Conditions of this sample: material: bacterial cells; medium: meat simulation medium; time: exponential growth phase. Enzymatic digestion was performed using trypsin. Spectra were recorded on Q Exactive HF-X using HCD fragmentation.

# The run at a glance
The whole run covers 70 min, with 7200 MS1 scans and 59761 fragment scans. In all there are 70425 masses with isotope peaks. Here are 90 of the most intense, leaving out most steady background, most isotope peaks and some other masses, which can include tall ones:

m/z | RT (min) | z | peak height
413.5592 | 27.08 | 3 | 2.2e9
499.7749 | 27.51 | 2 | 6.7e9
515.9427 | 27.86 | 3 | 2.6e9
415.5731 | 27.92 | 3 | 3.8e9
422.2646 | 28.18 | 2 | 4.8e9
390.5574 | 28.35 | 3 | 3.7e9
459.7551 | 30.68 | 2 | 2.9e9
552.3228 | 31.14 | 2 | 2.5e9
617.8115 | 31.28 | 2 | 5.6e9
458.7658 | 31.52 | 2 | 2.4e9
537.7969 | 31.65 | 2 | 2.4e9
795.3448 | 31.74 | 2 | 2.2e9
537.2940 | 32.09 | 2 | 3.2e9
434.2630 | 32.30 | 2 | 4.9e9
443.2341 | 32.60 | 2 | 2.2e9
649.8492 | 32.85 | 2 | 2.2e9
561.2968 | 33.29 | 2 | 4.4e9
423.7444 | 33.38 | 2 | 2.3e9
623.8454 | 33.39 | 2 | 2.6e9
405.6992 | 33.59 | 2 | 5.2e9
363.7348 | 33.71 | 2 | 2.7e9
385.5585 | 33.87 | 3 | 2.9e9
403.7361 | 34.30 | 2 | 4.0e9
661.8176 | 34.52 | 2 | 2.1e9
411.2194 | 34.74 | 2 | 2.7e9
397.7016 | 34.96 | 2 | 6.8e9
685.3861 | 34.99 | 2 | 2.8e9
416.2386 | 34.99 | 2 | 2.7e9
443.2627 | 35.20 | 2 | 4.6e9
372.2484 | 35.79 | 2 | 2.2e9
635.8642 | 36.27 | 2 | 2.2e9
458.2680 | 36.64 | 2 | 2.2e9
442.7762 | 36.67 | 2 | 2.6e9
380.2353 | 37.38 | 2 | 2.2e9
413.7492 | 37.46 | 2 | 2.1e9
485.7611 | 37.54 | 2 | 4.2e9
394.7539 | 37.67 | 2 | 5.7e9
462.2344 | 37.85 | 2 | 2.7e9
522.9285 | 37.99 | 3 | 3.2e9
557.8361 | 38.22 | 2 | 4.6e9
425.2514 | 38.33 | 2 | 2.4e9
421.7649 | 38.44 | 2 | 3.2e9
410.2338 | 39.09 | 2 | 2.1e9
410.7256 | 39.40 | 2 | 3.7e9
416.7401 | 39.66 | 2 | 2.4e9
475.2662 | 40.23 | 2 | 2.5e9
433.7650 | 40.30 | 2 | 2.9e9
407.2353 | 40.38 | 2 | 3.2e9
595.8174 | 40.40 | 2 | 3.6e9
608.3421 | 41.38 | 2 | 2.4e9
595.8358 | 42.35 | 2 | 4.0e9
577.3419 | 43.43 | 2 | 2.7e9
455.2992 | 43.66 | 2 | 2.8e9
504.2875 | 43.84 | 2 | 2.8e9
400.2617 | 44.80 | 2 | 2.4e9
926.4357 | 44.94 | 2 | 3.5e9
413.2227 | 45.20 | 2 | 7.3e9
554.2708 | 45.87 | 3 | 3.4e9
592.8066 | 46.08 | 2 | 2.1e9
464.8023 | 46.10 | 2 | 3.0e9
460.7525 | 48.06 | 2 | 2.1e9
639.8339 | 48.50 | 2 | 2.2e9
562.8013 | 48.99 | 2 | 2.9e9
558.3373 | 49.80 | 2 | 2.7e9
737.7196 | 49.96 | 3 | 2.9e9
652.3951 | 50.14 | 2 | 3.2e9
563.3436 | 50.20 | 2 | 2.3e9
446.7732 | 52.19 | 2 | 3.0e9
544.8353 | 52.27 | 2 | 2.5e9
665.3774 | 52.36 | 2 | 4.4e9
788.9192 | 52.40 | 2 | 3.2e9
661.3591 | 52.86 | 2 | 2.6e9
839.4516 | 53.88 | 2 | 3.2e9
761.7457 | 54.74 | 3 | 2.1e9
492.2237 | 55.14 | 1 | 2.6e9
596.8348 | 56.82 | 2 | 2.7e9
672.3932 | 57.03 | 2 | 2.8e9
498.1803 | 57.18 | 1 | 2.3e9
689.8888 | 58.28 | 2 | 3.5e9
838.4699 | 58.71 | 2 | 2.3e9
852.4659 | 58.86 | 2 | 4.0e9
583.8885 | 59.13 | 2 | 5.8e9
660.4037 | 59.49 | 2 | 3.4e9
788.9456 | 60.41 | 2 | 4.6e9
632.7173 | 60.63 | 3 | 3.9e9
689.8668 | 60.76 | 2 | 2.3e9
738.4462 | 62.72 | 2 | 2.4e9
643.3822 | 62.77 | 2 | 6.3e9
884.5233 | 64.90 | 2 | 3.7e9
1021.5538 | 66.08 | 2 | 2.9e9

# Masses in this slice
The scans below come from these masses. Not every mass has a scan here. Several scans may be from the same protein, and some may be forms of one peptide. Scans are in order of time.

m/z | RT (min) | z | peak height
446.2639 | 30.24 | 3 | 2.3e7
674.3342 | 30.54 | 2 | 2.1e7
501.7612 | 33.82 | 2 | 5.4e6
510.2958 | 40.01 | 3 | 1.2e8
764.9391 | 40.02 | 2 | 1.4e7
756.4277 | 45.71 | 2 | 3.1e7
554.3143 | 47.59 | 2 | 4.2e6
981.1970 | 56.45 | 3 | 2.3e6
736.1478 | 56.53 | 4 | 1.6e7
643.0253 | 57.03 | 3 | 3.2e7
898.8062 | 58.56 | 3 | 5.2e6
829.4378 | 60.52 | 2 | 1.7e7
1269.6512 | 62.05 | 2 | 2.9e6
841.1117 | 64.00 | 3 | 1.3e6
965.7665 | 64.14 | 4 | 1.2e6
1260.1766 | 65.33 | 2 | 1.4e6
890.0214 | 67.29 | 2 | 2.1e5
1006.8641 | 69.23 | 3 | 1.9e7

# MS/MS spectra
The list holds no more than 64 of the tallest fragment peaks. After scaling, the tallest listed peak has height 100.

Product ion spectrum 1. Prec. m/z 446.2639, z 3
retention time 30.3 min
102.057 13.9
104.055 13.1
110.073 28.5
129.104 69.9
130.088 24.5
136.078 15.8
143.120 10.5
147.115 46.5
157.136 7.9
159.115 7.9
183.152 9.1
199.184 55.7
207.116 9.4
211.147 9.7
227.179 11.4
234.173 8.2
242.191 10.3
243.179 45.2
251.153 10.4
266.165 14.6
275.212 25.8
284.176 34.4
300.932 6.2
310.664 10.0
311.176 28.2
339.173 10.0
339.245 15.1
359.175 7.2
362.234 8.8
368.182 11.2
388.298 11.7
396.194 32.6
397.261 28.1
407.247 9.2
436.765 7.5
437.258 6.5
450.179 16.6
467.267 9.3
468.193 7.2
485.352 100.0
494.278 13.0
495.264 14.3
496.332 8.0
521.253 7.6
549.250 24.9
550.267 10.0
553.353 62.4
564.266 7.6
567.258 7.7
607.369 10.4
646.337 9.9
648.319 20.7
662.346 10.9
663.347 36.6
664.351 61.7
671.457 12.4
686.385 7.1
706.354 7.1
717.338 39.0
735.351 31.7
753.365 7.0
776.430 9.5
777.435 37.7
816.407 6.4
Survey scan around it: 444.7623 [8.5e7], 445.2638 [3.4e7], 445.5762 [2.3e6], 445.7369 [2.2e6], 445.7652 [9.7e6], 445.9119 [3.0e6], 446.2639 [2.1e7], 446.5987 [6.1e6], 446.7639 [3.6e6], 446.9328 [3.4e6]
Assigned peaks:
a1	102.057
Imm-H	110.073
y1-H2O	129.104
y1-NH3	130.088
y1	147.115
y4++	243.179
y2	275.212
PLK internal	339.245
b7-H2O++	368.182
y3	388.298
b4-H2O	450.179
b4	468.193
y4	485.352
b5-H2O	549.250
b5	567.258
b6-H2O	648.319
y6	671.457
b7-H2O	735.351
b7	753.365
Best hit: ENSHVVSVPLKK
Probability: 0.99

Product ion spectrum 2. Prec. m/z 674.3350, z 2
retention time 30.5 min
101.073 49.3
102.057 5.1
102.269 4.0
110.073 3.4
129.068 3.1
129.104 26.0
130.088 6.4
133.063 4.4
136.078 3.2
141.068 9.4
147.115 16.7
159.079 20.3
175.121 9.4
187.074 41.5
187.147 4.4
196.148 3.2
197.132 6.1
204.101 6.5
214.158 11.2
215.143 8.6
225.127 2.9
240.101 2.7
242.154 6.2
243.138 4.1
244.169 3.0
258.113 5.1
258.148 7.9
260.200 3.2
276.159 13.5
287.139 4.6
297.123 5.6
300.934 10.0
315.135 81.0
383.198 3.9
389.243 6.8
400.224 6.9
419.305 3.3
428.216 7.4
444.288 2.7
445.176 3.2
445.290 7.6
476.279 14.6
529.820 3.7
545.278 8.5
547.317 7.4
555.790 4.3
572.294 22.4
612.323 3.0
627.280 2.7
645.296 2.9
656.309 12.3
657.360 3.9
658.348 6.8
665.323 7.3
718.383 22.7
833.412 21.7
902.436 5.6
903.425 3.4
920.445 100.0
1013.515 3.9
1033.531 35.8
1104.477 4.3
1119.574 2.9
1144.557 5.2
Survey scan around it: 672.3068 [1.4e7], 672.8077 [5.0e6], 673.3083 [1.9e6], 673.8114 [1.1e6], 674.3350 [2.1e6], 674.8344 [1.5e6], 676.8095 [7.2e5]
Assigned peaks:
Imm-Q	101.073
Imm-E	102.057
y1-H2O	129.104
y1-NH3	130.088
y1	147.115
a2	159.079
b2	187.074
QI-CO internal	214.158
IE-CO internal	215.143
IE-H2O internal	225.127
EQ-H2O internal	240.101
QI internal	242.154
IE internal	243.138
EQ internal	258.113
y2-H2O	258.148
y2	276.159
a3	287.139
b3-H2O	297.123
b3	315.135
y3	389.243
a4	400.224
b4	428.216
y4	476.279
y5	547.317
y11-H2O++	572.294
precursor-H2O++	665.323
y7	718.383
y8	833.412
y9-H2O	902.436
y9-NH3	903.425
y9	920.445
y10	1033.531
y11-NH3	1144.557
Best hit: GEQISDGNASIEK
Probability: 0.99

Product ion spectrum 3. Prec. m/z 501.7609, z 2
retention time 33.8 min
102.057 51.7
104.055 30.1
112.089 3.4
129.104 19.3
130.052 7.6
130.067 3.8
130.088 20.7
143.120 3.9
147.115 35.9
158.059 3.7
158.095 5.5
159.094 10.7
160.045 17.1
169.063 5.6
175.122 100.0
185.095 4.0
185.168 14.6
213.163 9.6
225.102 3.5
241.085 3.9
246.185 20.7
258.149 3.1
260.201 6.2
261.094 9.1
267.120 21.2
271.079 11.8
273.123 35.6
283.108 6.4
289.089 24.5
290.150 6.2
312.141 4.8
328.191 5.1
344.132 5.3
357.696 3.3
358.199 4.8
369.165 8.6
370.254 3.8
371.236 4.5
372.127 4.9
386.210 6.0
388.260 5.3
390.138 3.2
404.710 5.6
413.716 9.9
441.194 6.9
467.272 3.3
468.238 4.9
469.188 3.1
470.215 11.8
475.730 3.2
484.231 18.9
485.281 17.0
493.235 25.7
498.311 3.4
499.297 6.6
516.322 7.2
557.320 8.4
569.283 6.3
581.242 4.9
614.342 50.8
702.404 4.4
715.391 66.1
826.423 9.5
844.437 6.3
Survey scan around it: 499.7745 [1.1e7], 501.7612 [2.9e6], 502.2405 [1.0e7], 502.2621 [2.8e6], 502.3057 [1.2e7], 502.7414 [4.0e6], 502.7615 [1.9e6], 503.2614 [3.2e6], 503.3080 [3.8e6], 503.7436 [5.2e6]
Assigned peaks:
a1	102.057
y1-H2O	129.104
y1-NH3	130.088
y1	147.115
Imm-W	159.094
b2-H2O	169.063
y2	260.201
a3	273.123
b3-H2O	283.108
y3-NH3	371.236
y3	388.260
b4-H2O	469.188
y4-H2O	498.311
y4-NH3	499.297
y4	516.322
y5	702.404
Best hit: EGNWQQIK
Probability: 0.99

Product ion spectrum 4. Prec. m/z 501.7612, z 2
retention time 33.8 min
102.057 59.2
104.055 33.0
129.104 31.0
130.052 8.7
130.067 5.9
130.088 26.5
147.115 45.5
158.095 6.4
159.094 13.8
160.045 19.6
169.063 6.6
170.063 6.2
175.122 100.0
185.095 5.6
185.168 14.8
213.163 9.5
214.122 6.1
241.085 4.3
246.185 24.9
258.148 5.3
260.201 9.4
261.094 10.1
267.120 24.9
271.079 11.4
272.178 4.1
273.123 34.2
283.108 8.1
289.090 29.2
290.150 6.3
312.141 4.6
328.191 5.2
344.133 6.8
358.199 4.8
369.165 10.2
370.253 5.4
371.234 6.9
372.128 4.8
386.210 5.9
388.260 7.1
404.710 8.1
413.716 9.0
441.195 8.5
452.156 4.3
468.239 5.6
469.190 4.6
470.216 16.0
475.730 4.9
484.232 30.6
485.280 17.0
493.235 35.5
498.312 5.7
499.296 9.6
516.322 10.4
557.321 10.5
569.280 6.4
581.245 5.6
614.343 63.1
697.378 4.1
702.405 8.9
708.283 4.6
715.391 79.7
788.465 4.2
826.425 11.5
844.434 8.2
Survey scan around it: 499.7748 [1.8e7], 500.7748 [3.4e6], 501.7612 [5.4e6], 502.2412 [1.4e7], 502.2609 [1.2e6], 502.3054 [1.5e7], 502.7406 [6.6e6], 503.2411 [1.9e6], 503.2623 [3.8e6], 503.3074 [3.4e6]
Same precursor as scan 3 and at about the same time. Recurring here: scan 3's y1, y2, y3, y4 and y5.
Assigned peaks:
a1	102.057
y1-H2O	129.104
y1-NH3	130.088
y1	147.115
Imm-W	159.094
b2-H2O	169.063
y2	260.201
a3	273.123
b3-H2O	283.108
y3-H2O	370.253
y3-NH3	371.234
y3	388.260
b4-H2O	469.190
y4-H2O	498.312
y4-NH3	499.296
y4	516.322
y5	702.405
Best hit: EGNWQQIK
Probability: 0.99

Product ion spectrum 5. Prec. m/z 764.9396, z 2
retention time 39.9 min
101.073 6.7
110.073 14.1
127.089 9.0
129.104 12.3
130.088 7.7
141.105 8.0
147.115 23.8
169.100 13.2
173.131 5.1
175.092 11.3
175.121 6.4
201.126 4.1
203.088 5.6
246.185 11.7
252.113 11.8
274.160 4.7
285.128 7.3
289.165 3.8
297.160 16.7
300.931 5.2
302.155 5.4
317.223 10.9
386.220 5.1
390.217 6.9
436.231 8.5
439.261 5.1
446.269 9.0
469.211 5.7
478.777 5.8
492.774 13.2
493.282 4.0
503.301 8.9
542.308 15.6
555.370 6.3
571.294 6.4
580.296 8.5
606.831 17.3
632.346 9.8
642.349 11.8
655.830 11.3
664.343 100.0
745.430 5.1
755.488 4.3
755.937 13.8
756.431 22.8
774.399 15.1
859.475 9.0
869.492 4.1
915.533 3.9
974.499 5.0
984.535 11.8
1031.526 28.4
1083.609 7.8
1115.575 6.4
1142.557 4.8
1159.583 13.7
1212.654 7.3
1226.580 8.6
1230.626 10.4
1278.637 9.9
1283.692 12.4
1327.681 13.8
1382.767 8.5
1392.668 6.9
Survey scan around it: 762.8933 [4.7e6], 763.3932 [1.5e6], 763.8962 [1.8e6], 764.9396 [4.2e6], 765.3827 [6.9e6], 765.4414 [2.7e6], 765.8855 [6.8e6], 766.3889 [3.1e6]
Assigned peaks:
a1	101.073
y1-H2O	129.104
y1-NH3	130.088
y1	147.115
y2	246.185
y3	317.223
b3	386.220
b7++	436.231
PLVE internal	439.261
y4	446.269
b8++	492.774
b9++	542.308
b10++	606.831
b11++	642.349
precursor-H2O++	755.937
precursor-NH3++	756.431
b6	774.399
b8	984.535
b9	1083.609
b10	1212.654
b11	1283.692
b12	1382.767
Best hit: QTRPYQPLVEAVK
Probability: 0.99
Probably co-isolated: AMPAQGDNLELTNR [z=2] - y1 175.121, b2 203.088, y2 289.165, y3 390.217, y4 503.301, y5 632.346, y6 745.430, y7 859.475, y8 974.499, y9 1031.526, y10 1159.583, y11 1230.626, y12 1327.681

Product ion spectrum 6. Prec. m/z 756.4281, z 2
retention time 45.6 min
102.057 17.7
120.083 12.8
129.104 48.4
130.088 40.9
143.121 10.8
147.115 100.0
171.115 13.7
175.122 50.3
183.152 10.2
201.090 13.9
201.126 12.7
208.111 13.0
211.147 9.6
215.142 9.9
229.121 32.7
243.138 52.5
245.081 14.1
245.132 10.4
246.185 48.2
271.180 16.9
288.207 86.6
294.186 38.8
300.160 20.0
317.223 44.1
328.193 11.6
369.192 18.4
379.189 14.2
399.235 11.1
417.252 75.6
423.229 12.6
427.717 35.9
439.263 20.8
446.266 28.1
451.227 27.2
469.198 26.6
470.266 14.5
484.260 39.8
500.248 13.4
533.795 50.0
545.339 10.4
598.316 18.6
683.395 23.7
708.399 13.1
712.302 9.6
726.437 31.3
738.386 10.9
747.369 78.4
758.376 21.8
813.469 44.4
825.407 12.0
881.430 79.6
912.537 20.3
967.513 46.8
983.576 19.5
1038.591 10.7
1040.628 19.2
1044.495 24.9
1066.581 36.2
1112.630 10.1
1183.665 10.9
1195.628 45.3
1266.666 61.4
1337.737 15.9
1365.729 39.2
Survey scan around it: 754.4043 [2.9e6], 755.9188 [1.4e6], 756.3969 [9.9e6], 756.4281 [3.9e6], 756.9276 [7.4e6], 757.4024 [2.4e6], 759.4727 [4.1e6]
Against scan 5, the neutral mass is about 17.02 Da lighter. The peaks in common include scan 5's y1, y2, y3 and y4. Moved by the same mass, divided by the ion's charge: that scan's b3 to 369.192, b7++ to 427.717, b8 to 967.513, b8++ to 484.260, b9 to 1066.581.
Assigned peaks:
Imm-E	102.057
y1-H2O	129.104
y1-NH3	130.088
y1	147.115
y2	246.185
VEA internal	300.160
y3	317.223
b3	369.192
b6++	379.189
b7++	427.717
PLVE internal	439.263
y4	446.266
b8++	484.260
b9++	533.795
y5	545.339
b10++	598.316
b8	967.513
a9	1038.591
b9	1066.581
b10	1195.628
b11	1266.666
a12	1337.737
b12	1365.729
Best hit: [Gln->pyro-Glu]-QTRPYQPLVEAVK
Probability: 0.99

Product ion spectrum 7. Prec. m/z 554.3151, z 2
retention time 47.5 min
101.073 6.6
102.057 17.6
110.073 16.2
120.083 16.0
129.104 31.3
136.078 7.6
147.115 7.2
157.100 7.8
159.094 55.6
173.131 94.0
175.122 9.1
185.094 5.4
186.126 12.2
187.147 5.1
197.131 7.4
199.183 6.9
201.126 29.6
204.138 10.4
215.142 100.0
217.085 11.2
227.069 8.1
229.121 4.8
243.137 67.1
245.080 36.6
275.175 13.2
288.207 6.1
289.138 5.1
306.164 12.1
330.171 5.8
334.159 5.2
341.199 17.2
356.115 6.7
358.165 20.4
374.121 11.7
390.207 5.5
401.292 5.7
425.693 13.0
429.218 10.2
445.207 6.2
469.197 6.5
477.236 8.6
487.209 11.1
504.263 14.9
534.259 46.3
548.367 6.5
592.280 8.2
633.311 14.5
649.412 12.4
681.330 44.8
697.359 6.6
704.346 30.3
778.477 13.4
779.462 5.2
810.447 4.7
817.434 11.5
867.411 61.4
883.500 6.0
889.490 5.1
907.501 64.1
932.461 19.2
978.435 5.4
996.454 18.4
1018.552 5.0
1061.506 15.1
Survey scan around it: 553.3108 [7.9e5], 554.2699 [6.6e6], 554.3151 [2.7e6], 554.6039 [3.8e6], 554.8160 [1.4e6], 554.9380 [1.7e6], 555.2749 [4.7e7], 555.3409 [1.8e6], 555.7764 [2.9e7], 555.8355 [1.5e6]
Assigned peaks:
Imm-E	102.057
Imm-F	120.083
a2	173.131
y1	175.122
b2	201.126
y2	288.207
b3	330.171
y3	401.292
y4	548.367
y5	649.412
y7-H2O	889.490
y7	907.501
Best hit: TVEETFIIR
Probability: 0.99
Probably co-isolated: IEDELEDLAEYHGK [z=3] - y1 147.115, y2 204.138, b2 243.137, y3 341.199, b3 358.165, b4 487.209, y4 504.263, y5 633.311, y6 704.346, y7 817.434, y8 932.461, y9 1061.506

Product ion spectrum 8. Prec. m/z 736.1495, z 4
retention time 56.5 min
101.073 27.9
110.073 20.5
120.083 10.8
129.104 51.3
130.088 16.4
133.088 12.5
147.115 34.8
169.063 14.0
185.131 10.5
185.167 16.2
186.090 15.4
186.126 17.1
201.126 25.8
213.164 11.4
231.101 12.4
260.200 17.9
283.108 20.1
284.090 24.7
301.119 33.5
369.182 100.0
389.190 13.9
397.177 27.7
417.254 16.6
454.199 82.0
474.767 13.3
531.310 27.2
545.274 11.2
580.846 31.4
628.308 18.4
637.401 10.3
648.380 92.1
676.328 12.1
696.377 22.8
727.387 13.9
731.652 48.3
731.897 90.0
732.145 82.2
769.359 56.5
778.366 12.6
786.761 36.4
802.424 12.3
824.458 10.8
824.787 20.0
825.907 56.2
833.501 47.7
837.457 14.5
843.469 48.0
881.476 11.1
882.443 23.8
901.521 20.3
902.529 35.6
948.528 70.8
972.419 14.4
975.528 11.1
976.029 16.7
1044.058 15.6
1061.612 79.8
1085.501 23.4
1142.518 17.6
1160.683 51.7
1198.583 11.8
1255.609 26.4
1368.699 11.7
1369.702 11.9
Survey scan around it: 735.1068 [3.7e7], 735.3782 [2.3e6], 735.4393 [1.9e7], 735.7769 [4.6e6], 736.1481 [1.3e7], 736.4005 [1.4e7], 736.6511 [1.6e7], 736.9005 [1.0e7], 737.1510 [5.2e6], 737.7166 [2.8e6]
Assigned peaks:
a1	101.073
Imm-H	110.073
Imm-F	120.083
y1-H2O	129.104
y1-NH3	130.088
y1	147.115
b2-NH3	169.063
IV-CO internal	185.167
b2	186.090
GK internal	186.126
IV internal	213.164
y2	260.200
b3-H2O	283.108
b3-NH3	284.090
b3	301.119
PYQ internal	389.190
b4-NH3	397.177
y7++	417.254
b5-NH3	454.199
y8++	474.767
y9++	531.310
b11-H2O++	545.274
y10++	580.846
y5	648.380
b13-H2O++	676.328
y18+++	696.377
precursor-H2O++++	731.652
precursor-NH3++++	731.897
precursor-NH3++++ M+1	732.145
b15-H2O++	769.359
b15++	778.366
y21+++	786.761
y22+++	824.458
y22+++ M+1	824.787
b16-H2O++	825.907
y7	833.501
b9-H2O	837.457
y23+++	843.469
b17-H2O++	882.443
y8	948.528
y17++	975.528
y17++ M+1	976.029
y18++	1044.058
y9	1061.612
y10	1160.683
Best hit: QGDIGIGTLHDFDGELIVIDGKPYQIK
Probability: 0.99

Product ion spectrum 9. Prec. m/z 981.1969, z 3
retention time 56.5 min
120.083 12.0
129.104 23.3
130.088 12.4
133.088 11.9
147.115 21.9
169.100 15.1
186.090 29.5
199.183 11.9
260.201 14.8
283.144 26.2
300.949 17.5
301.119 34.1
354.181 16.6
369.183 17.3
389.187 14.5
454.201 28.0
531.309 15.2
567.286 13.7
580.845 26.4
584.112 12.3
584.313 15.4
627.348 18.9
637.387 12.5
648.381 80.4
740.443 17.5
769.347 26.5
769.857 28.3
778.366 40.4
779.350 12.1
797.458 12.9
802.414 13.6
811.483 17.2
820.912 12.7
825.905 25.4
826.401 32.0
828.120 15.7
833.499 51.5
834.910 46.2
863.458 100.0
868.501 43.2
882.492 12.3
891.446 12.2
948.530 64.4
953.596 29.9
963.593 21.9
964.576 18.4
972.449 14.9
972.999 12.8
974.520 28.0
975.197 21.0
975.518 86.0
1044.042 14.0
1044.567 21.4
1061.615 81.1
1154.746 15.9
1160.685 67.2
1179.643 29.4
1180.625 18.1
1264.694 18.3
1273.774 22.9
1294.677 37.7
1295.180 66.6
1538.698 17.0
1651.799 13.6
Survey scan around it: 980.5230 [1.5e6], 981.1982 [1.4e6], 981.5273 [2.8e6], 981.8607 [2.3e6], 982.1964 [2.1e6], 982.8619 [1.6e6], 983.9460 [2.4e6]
Same neutral mass as scan 8, at another charge and at about the same time. Shared peaks include scan 8's y2, y5, y7, y8, y9, y9++, y10 and y10++.
Assigned peaks:
Imm-F	120.083
y1-H2O	129.104
y1-NH3	130.088
y1	147.115
b2	186.090
y2	260.201
b3	301.119
PYQ internal	389.187
b5-NH3	454.201
y9++	531.309
b6-NH3	567.286
y10++	580.845
b6	584.313
y11++	637.387
y5	648.381
b15-NH3++	769.857
b15++	778.366
b16-H2O++	825.905
b16-NH3++	826.401
y7	833.499
b16++	834.910
b17++	891.446
y8	948.530
b10-H2O	974.520
precursor-H2O+++	975.197
y9	1061.615
y10	1160.685
y21++	1179.643
y23++	1264.694
y11	1273.774
b15-NH3	1538.698
Best hit: QGDIGIGTLHDFDGELIVIDGKPYQIK
Probability: 0.99

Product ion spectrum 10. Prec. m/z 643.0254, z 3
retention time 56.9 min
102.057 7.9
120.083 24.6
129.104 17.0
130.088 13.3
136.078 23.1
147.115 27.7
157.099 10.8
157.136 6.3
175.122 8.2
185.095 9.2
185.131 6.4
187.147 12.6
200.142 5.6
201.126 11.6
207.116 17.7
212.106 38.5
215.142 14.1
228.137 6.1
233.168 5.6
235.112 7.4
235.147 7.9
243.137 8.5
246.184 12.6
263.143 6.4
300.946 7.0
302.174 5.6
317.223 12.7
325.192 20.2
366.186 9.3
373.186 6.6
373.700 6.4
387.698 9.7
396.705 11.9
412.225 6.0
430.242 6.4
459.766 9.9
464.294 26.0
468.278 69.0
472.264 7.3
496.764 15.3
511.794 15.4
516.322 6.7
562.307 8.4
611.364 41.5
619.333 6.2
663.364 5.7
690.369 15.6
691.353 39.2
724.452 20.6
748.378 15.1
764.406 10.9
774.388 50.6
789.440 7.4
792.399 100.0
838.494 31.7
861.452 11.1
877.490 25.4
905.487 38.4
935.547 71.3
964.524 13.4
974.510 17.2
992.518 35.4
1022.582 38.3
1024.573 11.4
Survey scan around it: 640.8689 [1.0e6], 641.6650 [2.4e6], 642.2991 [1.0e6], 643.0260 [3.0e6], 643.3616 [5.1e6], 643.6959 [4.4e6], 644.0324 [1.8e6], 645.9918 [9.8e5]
Assigned peaks:
Imm-E	102.057
Imm-F	120.083
y1-H2O	129.104
y1-NH3	130.088
Imm-Y	136.078
y1	147.115
SP-CO internal	157.099
SP internal	185.095
TI-CO internal	187.147
NI-CO internal	200.142
IS internal	201.126
PN internal	212.106
TI internal	215.142
NI internal	228.137
y2	246.184
TIS internal	302.174
y3	317.223
PNI internal	325.192
FFA internal	366.186
b6-H2O++	387.698
b6++	396.705
ISPN internal	412.225
y8-NH3++	459.766
y4	464.294
y8++	468.278
PNIF internal	472.264
b8++	496.764
y9++	511.794
b4	562.307
y5	611.364
PNIFF internal	619.333
PNIFFA internal	690.369
b5	691.353
y6	724.452
a6	764.406
b6-H2O	774.388
b6	792.399
y7	838.494
a7	877.490
b7	905.487
y8	935.547
a8	964.524
b8-H2O	974.510
b8	992.518
y9	1022.582
Best hit: IREYETISPNIFFAVK
Probability: 0.99

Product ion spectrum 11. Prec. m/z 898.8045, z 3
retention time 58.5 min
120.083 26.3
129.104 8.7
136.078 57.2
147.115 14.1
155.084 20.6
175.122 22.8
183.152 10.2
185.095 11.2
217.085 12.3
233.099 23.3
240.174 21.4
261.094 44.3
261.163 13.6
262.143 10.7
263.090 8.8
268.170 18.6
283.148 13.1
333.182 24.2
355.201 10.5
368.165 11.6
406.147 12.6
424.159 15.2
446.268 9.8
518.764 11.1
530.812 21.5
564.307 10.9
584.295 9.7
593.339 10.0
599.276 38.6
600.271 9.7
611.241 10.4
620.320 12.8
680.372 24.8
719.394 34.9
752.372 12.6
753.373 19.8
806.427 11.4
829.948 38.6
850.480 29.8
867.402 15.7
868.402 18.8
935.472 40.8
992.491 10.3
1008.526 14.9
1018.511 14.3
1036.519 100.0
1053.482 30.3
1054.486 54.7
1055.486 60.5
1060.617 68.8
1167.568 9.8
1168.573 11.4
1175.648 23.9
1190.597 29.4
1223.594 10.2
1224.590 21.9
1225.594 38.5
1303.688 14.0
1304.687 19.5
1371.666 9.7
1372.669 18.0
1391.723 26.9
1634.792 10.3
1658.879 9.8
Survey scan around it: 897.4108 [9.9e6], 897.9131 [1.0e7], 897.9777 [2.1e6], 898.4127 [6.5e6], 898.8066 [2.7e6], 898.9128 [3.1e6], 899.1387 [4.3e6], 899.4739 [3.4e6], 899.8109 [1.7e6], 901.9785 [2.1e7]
Assigned peaks:
Imm-F	120.083
y1-H2O	129.104
y1	147.115
PG internal	155.084
SE internal	217.085
FI internal	261.163
y2	262.143
PGI internal	268.170
y3	333.182
PGIS internal	355.201
y4	446.268
b10++	518.764
y10++	530.812
y5	593.339
PGISED internal	599.276
b6	620.320
y6	680.372
b7	719.394
b8	806.427
y16++	829.948
y8	850.480
b9	935.472
a10	1008.526
b10-H2O	1018.511
b10	1036.519
y10	1060.617
y11	1175.648
b12	1190.597
b13	1303.688
y12	1304.687
y13	1391.723
b16	1634.792
y16	1658.879
Best hit: RGTGTFVSETPGISEDPLGLSFIADK
Probability: 0.99
Probably co-isolated: EMYFGIWDGMSSTAAK [z=2] - b2 261.094, b3 424.159, y6 564.307, y8 752.372, y9 867.402, y10 1053.482, y12 1223.594

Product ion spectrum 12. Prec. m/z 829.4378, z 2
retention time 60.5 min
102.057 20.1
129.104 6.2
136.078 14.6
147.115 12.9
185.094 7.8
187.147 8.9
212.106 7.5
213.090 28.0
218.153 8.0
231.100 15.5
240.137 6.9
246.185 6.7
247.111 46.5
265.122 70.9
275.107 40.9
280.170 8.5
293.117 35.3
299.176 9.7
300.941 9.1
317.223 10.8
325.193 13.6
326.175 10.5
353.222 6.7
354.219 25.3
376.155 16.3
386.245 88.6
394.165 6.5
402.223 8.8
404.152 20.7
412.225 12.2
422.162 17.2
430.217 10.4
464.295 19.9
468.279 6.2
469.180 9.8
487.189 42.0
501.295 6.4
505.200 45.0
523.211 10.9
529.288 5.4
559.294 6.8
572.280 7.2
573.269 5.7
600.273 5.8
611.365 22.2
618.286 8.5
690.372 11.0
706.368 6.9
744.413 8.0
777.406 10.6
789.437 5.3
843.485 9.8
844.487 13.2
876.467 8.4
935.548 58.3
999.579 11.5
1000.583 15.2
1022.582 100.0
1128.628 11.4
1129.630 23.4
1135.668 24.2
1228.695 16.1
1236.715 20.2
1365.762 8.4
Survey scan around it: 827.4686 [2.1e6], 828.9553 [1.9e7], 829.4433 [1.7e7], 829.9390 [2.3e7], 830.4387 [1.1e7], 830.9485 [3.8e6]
Compared with scan 10, the neutral mass is about 269.19 Da lighter. The peaks in common include scan 10's y1, y2, y3, y4, y5, y8, y8++ and y9. Moved by the same mass: that scan's b4 to 293.117 (b2 here), b5 to 422.162 (b3 here), b6 to 523.211 (b4 here).
Assigned peaks:
a1	102.057
y1-H2O	129.104
Imm-Y	136.078
y1	147.115
SP internal	185.094
PN internal	212.106
ET-H2O internal	213.090
ET internal	231.100
y2	246.185
a2	265.122
b2-H2O	275.107
b2	293.117
y3	317.223
PNI internal	325.193
a3	394.165
b3-H2O	404.152
ISPN internal	412.225
b3	422.162
y4	464.295
y8++	468.279
b4-H2O	505.200
b4	523.211
y5	611.365
b5-H2O	618.286
PNIFFA internal	690.372
y8	935.548
y9	1022.582
y10	1135.668
y11	1236.715
y12	1365.762
Best hit: EYETISPNIFFAVK
Probability: 0.99

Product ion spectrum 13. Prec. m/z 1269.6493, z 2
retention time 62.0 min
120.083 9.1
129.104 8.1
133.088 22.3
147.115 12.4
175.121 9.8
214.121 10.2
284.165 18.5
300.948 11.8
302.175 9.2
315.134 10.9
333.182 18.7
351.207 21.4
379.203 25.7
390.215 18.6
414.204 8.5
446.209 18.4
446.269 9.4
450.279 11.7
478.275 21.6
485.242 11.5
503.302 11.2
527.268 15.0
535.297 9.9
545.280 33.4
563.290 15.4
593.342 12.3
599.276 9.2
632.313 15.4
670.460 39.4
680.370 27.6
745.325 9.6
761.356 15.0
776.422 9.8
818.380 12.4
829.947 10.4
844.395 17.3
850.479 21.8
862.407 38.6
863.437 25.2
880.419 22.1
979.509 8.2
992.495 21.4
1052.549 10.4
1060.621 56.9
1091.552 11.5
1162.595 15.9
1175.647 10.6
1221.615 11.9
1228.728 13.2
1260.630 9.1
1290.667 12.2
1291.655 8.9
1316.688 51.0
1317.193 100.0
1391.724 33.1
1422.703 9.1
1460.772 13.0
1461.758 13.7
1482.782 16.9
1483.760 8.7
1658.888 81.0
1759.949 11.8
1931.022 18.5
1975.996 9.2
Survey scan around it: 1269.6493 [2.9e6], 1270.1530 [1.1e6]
Compared with scan 11, this peptide measures about 156.11 Da lighter. The peaks in common include scan 11's y5, y6, y8, y10, y11, y13, y16 and y16++. Shifted by that mass: that scan's b7 to 563.290 (b6 here), b10 to 880.419 (b9 here).
Assigned peaks:
Imm-F	120.083
y1-H2O	129.104
y1	147.115
y3	333.182
b5-H2O	446.209
y4	446.269
a6	535.297
b6-H2O	545.280
b6	563.290
y5	593.342
PGISED internal	599.276
b7-H2O	632.313
y6	680.370
b8-H2O	761.356
y7-NH3	776.422
y16++	829.947
y8	850.479
b9-H2O	862.407
b9	880.419
y19-H2O++	979.509
y10	1060.621
y11	1175.647
y13	1391.724
y16	1658.888
y17	1759.949
y19	1975.996
Best hit: GTGTFVSETPGISEDPLGLSFIADK
Probability: 0.90

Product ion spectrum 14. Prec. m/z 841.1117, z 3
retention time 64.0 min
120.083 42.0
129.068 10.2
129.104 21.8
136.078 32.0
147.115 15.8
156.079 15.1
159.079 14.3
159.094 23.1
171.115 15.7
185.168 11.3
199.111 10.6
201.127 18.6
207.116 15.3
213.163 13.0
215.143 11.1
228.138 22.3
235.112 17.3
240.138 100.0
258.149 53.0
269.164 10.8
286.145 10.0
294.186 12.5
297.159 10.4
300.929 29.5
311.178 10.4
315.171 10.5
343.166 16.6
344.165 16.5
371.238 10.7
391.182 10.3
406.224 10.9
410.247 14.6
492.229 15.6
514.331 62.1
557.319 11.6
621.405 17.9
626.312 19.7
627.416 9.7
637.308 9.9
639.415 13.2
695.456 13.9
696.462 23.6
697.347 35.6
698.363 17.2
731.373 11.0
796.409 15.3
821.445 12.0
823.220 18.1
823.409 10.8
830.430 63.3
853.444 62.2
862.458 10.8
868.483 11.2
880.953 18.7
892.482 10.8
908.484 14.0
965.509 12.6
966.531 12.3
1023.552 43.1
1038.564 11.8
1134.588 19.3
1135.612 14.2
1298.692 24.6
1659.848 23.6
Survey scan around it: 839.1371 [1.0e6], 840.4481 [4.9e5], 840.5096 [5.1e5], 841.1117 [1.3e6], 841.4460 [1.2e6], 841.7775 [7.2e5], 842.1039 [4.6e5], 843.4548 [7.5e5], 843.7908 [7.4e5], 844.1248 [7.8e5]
Assigned peaks:
Imm-F	120.083
AG internal	129.068
Imm-Y	136.078
y1	156.079
b2	159.079
Imm-W	159.094
LG internal	171.115
VL-CO internal	185.168
TP internal	199.111
TV internal	201.127
VL internal	213.163
GIG internal	228.138
b3-H2O	240.138
b3	258.149
y2	269.164
b4	371.238
GFW internal	391.182
y3	406.224
b5-H2O	410.247
GFWT internal	492.229
b6-H2O	557.319
y5	626.312
PTYFQ internal	637.308
y6	697.347
y13++	731.373
y15++	830.430
y8	853.444
b8	862.458
y16++	880.953
y9	966.531
y10	1023.552
y11-NH3	1134.588
y12	1298.692
y15	1659.848
Best hit: GTVLGFWTPTYFQGIGVAGYHLH
Probability: 0.99

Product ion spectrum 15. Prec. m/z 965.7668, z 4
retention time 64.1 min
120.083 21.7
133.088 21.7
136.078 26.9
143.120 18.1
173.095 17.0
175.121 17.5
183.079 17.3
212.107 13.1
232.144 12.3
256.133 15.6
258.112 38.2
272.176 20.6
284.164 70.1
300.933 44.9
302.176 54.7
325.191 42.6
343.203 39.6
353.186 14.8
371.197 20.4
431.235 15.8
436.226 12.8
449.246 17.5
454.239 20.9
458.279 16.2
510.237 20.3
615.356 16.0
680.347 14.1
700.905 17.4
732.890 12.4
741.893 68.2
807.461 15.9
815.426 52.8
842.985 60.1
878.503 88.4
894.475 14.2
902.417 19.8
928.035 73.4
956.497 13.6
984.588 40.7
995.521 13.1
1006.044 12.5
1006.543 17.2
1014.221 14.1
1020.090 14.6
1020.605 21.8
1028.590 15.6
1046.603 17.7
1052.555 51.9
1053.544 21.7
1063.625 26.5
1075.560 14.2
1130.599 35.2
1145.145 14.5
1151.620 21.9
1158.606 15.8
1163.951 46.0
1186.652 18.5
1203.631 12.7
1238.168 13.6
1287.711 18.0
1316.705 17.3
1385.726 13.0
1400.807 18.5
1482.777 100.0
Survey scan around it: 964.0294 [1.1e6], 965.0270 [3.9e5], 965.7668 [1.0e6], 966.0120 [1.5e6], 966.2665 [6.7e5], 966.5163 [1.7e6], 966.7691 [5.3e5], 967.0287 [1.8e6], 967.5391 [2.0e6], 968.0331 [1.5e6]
Assigned peaks:
Imm-Y	136.078
a2	173.095
y1	175.121
b2-H2O	183.079
b3	258.112
a4	343.203
b4-H2O	353.186
b4	371.197
b5-H2O	454.239
y13++	700.905
y15++	807.461
y16++	842.985
y17++	878.503
b18-H2O++	902.417
y18++	928.035
y19++	984.588
y20++	1020.090
y9	1028.590
y21++	1063.625
y22++	1145.145
y34+++	1163.951
y11	1186.652
y24++	1238.168
y12	1287.711
y13	1400.807
Best hit: EAGITADYVAGHSLGEYSALVAANVLTSAEAAQLVNKR
Probability: 0.90
Probably co-isolated: STIFPSFVGTTIAVYDGR [z=2] - y2 232.144, b3 302.176, b4 449.246, y4 510.237, y6 680.347, y8 894.475, y9 995.521, y10 1052.555, y11 1151.620, y13 1385.726, y14 1482.777

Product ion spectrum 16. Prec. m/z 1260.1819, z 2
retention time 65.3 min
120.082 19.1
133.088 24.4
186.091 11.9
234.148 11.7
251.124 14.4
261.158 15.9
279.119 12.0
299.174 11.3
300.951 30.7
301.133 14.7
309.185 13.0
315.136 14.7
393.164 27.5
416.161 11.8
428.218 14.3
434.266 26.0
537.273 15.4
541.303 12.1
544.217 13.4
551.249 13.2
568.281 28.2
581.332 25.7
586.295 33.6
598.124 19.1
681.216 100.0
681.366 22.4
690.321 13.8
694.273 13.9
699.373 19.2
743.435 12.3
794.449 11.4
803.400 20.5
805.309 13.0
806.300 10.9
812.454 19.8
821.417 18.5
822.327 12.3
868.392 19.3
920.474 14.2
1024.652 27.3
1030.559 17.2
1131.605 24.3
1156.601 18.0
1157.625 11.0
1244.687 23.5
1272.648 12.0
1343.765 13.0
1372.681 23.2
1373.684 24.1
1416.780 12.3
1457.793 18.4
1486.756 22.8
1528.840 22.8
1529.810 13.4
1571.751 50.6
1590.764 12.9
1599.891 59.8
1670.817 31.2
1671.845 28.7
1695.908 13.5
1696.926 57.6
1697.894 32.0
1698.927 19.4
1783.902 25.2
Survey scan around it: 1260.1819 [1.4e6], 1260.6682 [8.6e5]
Assigned peaks:
y2	261.158
b7-H2O	690.321
y7	743.435
b8-H2O	803.400
b8	821.417
b9	920.474
y10	1030.559
y11	1131.605
y12	1244.687
y13	1343.765
y14	1457.793
y15	1528.840
y16	1599.891
y17	1698.927
Best hit: SLGEYSALVAANVLTSAEAAQLVNK
Probability: 0.90

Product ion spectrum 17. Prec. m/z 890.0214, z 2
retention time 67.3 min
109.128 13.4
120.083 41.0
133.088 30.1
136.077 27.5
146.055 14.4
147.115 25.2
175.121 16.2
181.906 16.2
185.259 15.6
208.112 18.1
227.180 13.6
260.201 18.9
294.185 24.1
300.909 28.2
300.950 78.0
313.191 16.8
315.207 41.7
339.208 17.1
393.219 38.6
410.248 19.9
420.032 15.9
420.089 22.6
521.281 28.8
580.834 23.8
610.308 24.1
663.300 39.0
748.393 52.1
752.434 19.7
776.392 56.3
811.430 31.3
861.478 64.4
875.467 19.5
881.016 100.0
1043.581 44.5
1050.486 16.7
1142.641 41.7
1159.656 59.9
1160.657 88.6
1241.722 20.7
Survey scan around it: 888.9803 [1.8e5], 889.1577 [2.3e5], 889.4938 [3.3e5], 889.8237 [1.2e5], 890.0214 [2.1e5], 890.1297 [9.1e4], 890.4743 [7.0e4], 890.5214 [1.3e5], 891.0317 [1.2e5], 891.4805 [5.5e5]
Assigned peaks:
y1	147.115
b2-H2O	208.112
y2	260.201
LAQ internal	313.191
b3	339.208
b4-NH3	393.219
b4	410.248
b5-NH3	521.281
precursor-H2O++	881.016
y9	1043.581
y10	1142.641
y11	1241.722
Best hit: QPLAQVVANNLEELIK
Probability: 0.90

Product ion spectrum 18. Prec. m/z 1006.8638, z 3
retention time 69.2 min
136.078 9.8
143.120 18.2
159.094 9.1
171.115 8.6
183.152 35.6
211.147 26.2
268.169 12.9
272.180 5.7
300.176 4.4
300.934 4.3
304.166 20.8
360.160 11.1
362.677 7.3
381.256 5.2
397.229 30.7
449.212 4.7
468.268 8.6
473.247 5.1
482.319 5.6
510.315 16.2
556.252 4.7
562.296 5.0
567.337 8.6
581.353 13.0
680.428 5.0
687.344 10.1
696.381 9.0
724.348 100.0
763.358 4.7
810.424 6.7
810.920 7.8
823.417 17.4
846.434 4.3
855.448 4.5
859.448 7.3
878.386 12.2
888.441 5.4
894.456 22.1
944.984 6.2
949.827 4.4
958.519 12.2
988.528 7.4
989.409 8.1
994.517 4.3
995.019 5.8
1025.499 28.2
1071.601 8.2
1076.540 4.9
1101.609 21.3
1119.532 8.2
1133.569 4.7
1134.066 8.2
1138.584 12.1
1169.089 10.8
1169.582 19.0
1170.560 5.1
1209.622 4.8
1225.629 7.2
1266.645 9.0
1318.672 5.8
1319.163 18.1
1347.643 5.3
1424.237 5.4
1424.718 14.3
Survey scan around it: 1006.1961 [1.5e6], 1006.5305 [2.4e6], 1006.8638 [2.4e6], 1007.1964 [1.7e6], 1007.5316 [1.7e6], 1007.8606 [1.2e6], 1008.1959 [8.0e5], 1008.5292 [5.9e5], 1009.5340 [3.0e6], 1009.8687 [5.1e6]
Assigned peaks:
y7	763.358
b16++	894.456
b9	988.528
b10	1101.609
Best hit: KIFDDANALLPFDLVDIIQNGSDEDLK
Probability: 0.60

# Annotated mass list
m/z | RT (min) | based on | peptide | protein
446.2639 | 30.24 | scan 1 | ENSHVVSVPLKK | Copper resistance protein CopC (A0A1D2LUU7)
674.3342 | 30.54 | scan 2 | GEQISDGNASIEK | Copper resistance protein CopC (A0A1D2LUU7)
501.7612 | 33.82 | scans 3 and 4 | EGNWQQIK | Copper resistance protein CopC (A0A1D2LUU7)
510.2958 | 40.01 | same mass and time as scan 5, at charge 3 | QTRPYQPLVEAVK | budA
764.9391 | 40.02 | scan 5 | QTRPYQPLVEAVK | budA
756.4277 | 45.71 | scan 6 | [Gln->pyro-Glu]-QTRPYQPLVEAVK | budA
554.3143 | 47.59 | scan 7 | TVEETFIIR | Copper resistance protein CopC (A0A1D2LUU7)
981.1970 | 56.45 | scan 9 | QGDIGIGTLHDFDGELIVIDGKPYQIK | budA
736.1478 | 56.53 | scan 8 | QGDIGIGTLHDFDGELIVIDGKPYQIK | budA
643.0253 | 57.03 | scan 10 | IREYETISPNIFFAVK | budA
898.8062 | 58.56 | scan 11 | RGTGTFVSETPGISEDPLGLSFIADK | FadR family transcriptional regulator (A0A1D2KL54)
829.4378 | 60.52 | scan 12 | EYETISPNIFFAVK | budA
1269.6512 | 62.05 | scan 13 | GTGTFVSETPGISEDPLGLSFIADK | FadR family transcriptional regulator (A0A1D2KL54)
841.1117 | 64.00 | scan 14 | GTVLGFWTPTYFQGIGVAGYHLH | budA
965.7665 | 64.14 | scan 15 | EAGITADYVAGHSLGEYSALVAANVLTSAEAAQLVNKR | fabD
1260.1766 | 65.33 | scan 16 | SLGEYSALVAANVLTSAEAAQLVNK | fabD
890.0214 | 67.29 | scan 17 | QPLAQVVANNLEELIK | FadR family transcriptional regulator (A0A1D2KL54)
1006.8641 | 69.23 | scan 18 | KIFDDANALLPFDLVDIIQNGSDEDLK (uncertain) | fabD, if the peptide is right

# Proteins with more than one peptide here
- Scans 1, 2, 3, 4 and 7: 4 peptides of Copper resistance protein CopC (CNY62_04040, A0A1D2LUU7). These scans cover residues 78-102, 485-492 and 543-551 of its 554 residues.
- Scans 5, 6, 8, 9, 10, 12 and 14: 5 peptides of Alpha-acetolactate decarboxylase (budA, A0A1D2KW41). These scans cover residues 35-61, 104-119, 135-147 and 159-181 of its 240 residues.
- Scans 11, 13 and 17: 3 peptides of FadR family transcriptional regulator (CNY62_08315, A0A1D2KL54). These scans cover residues 10-25 and 69-94 of its 228 residues.
- Scans 15 and 16: 2 peptides of Malonyl CoA-acyl carrier protein transacylase (fabD, A0A1D2KXC7). These scans cover residues 79-116 of its 311 residues. Scan 18 may belong here too.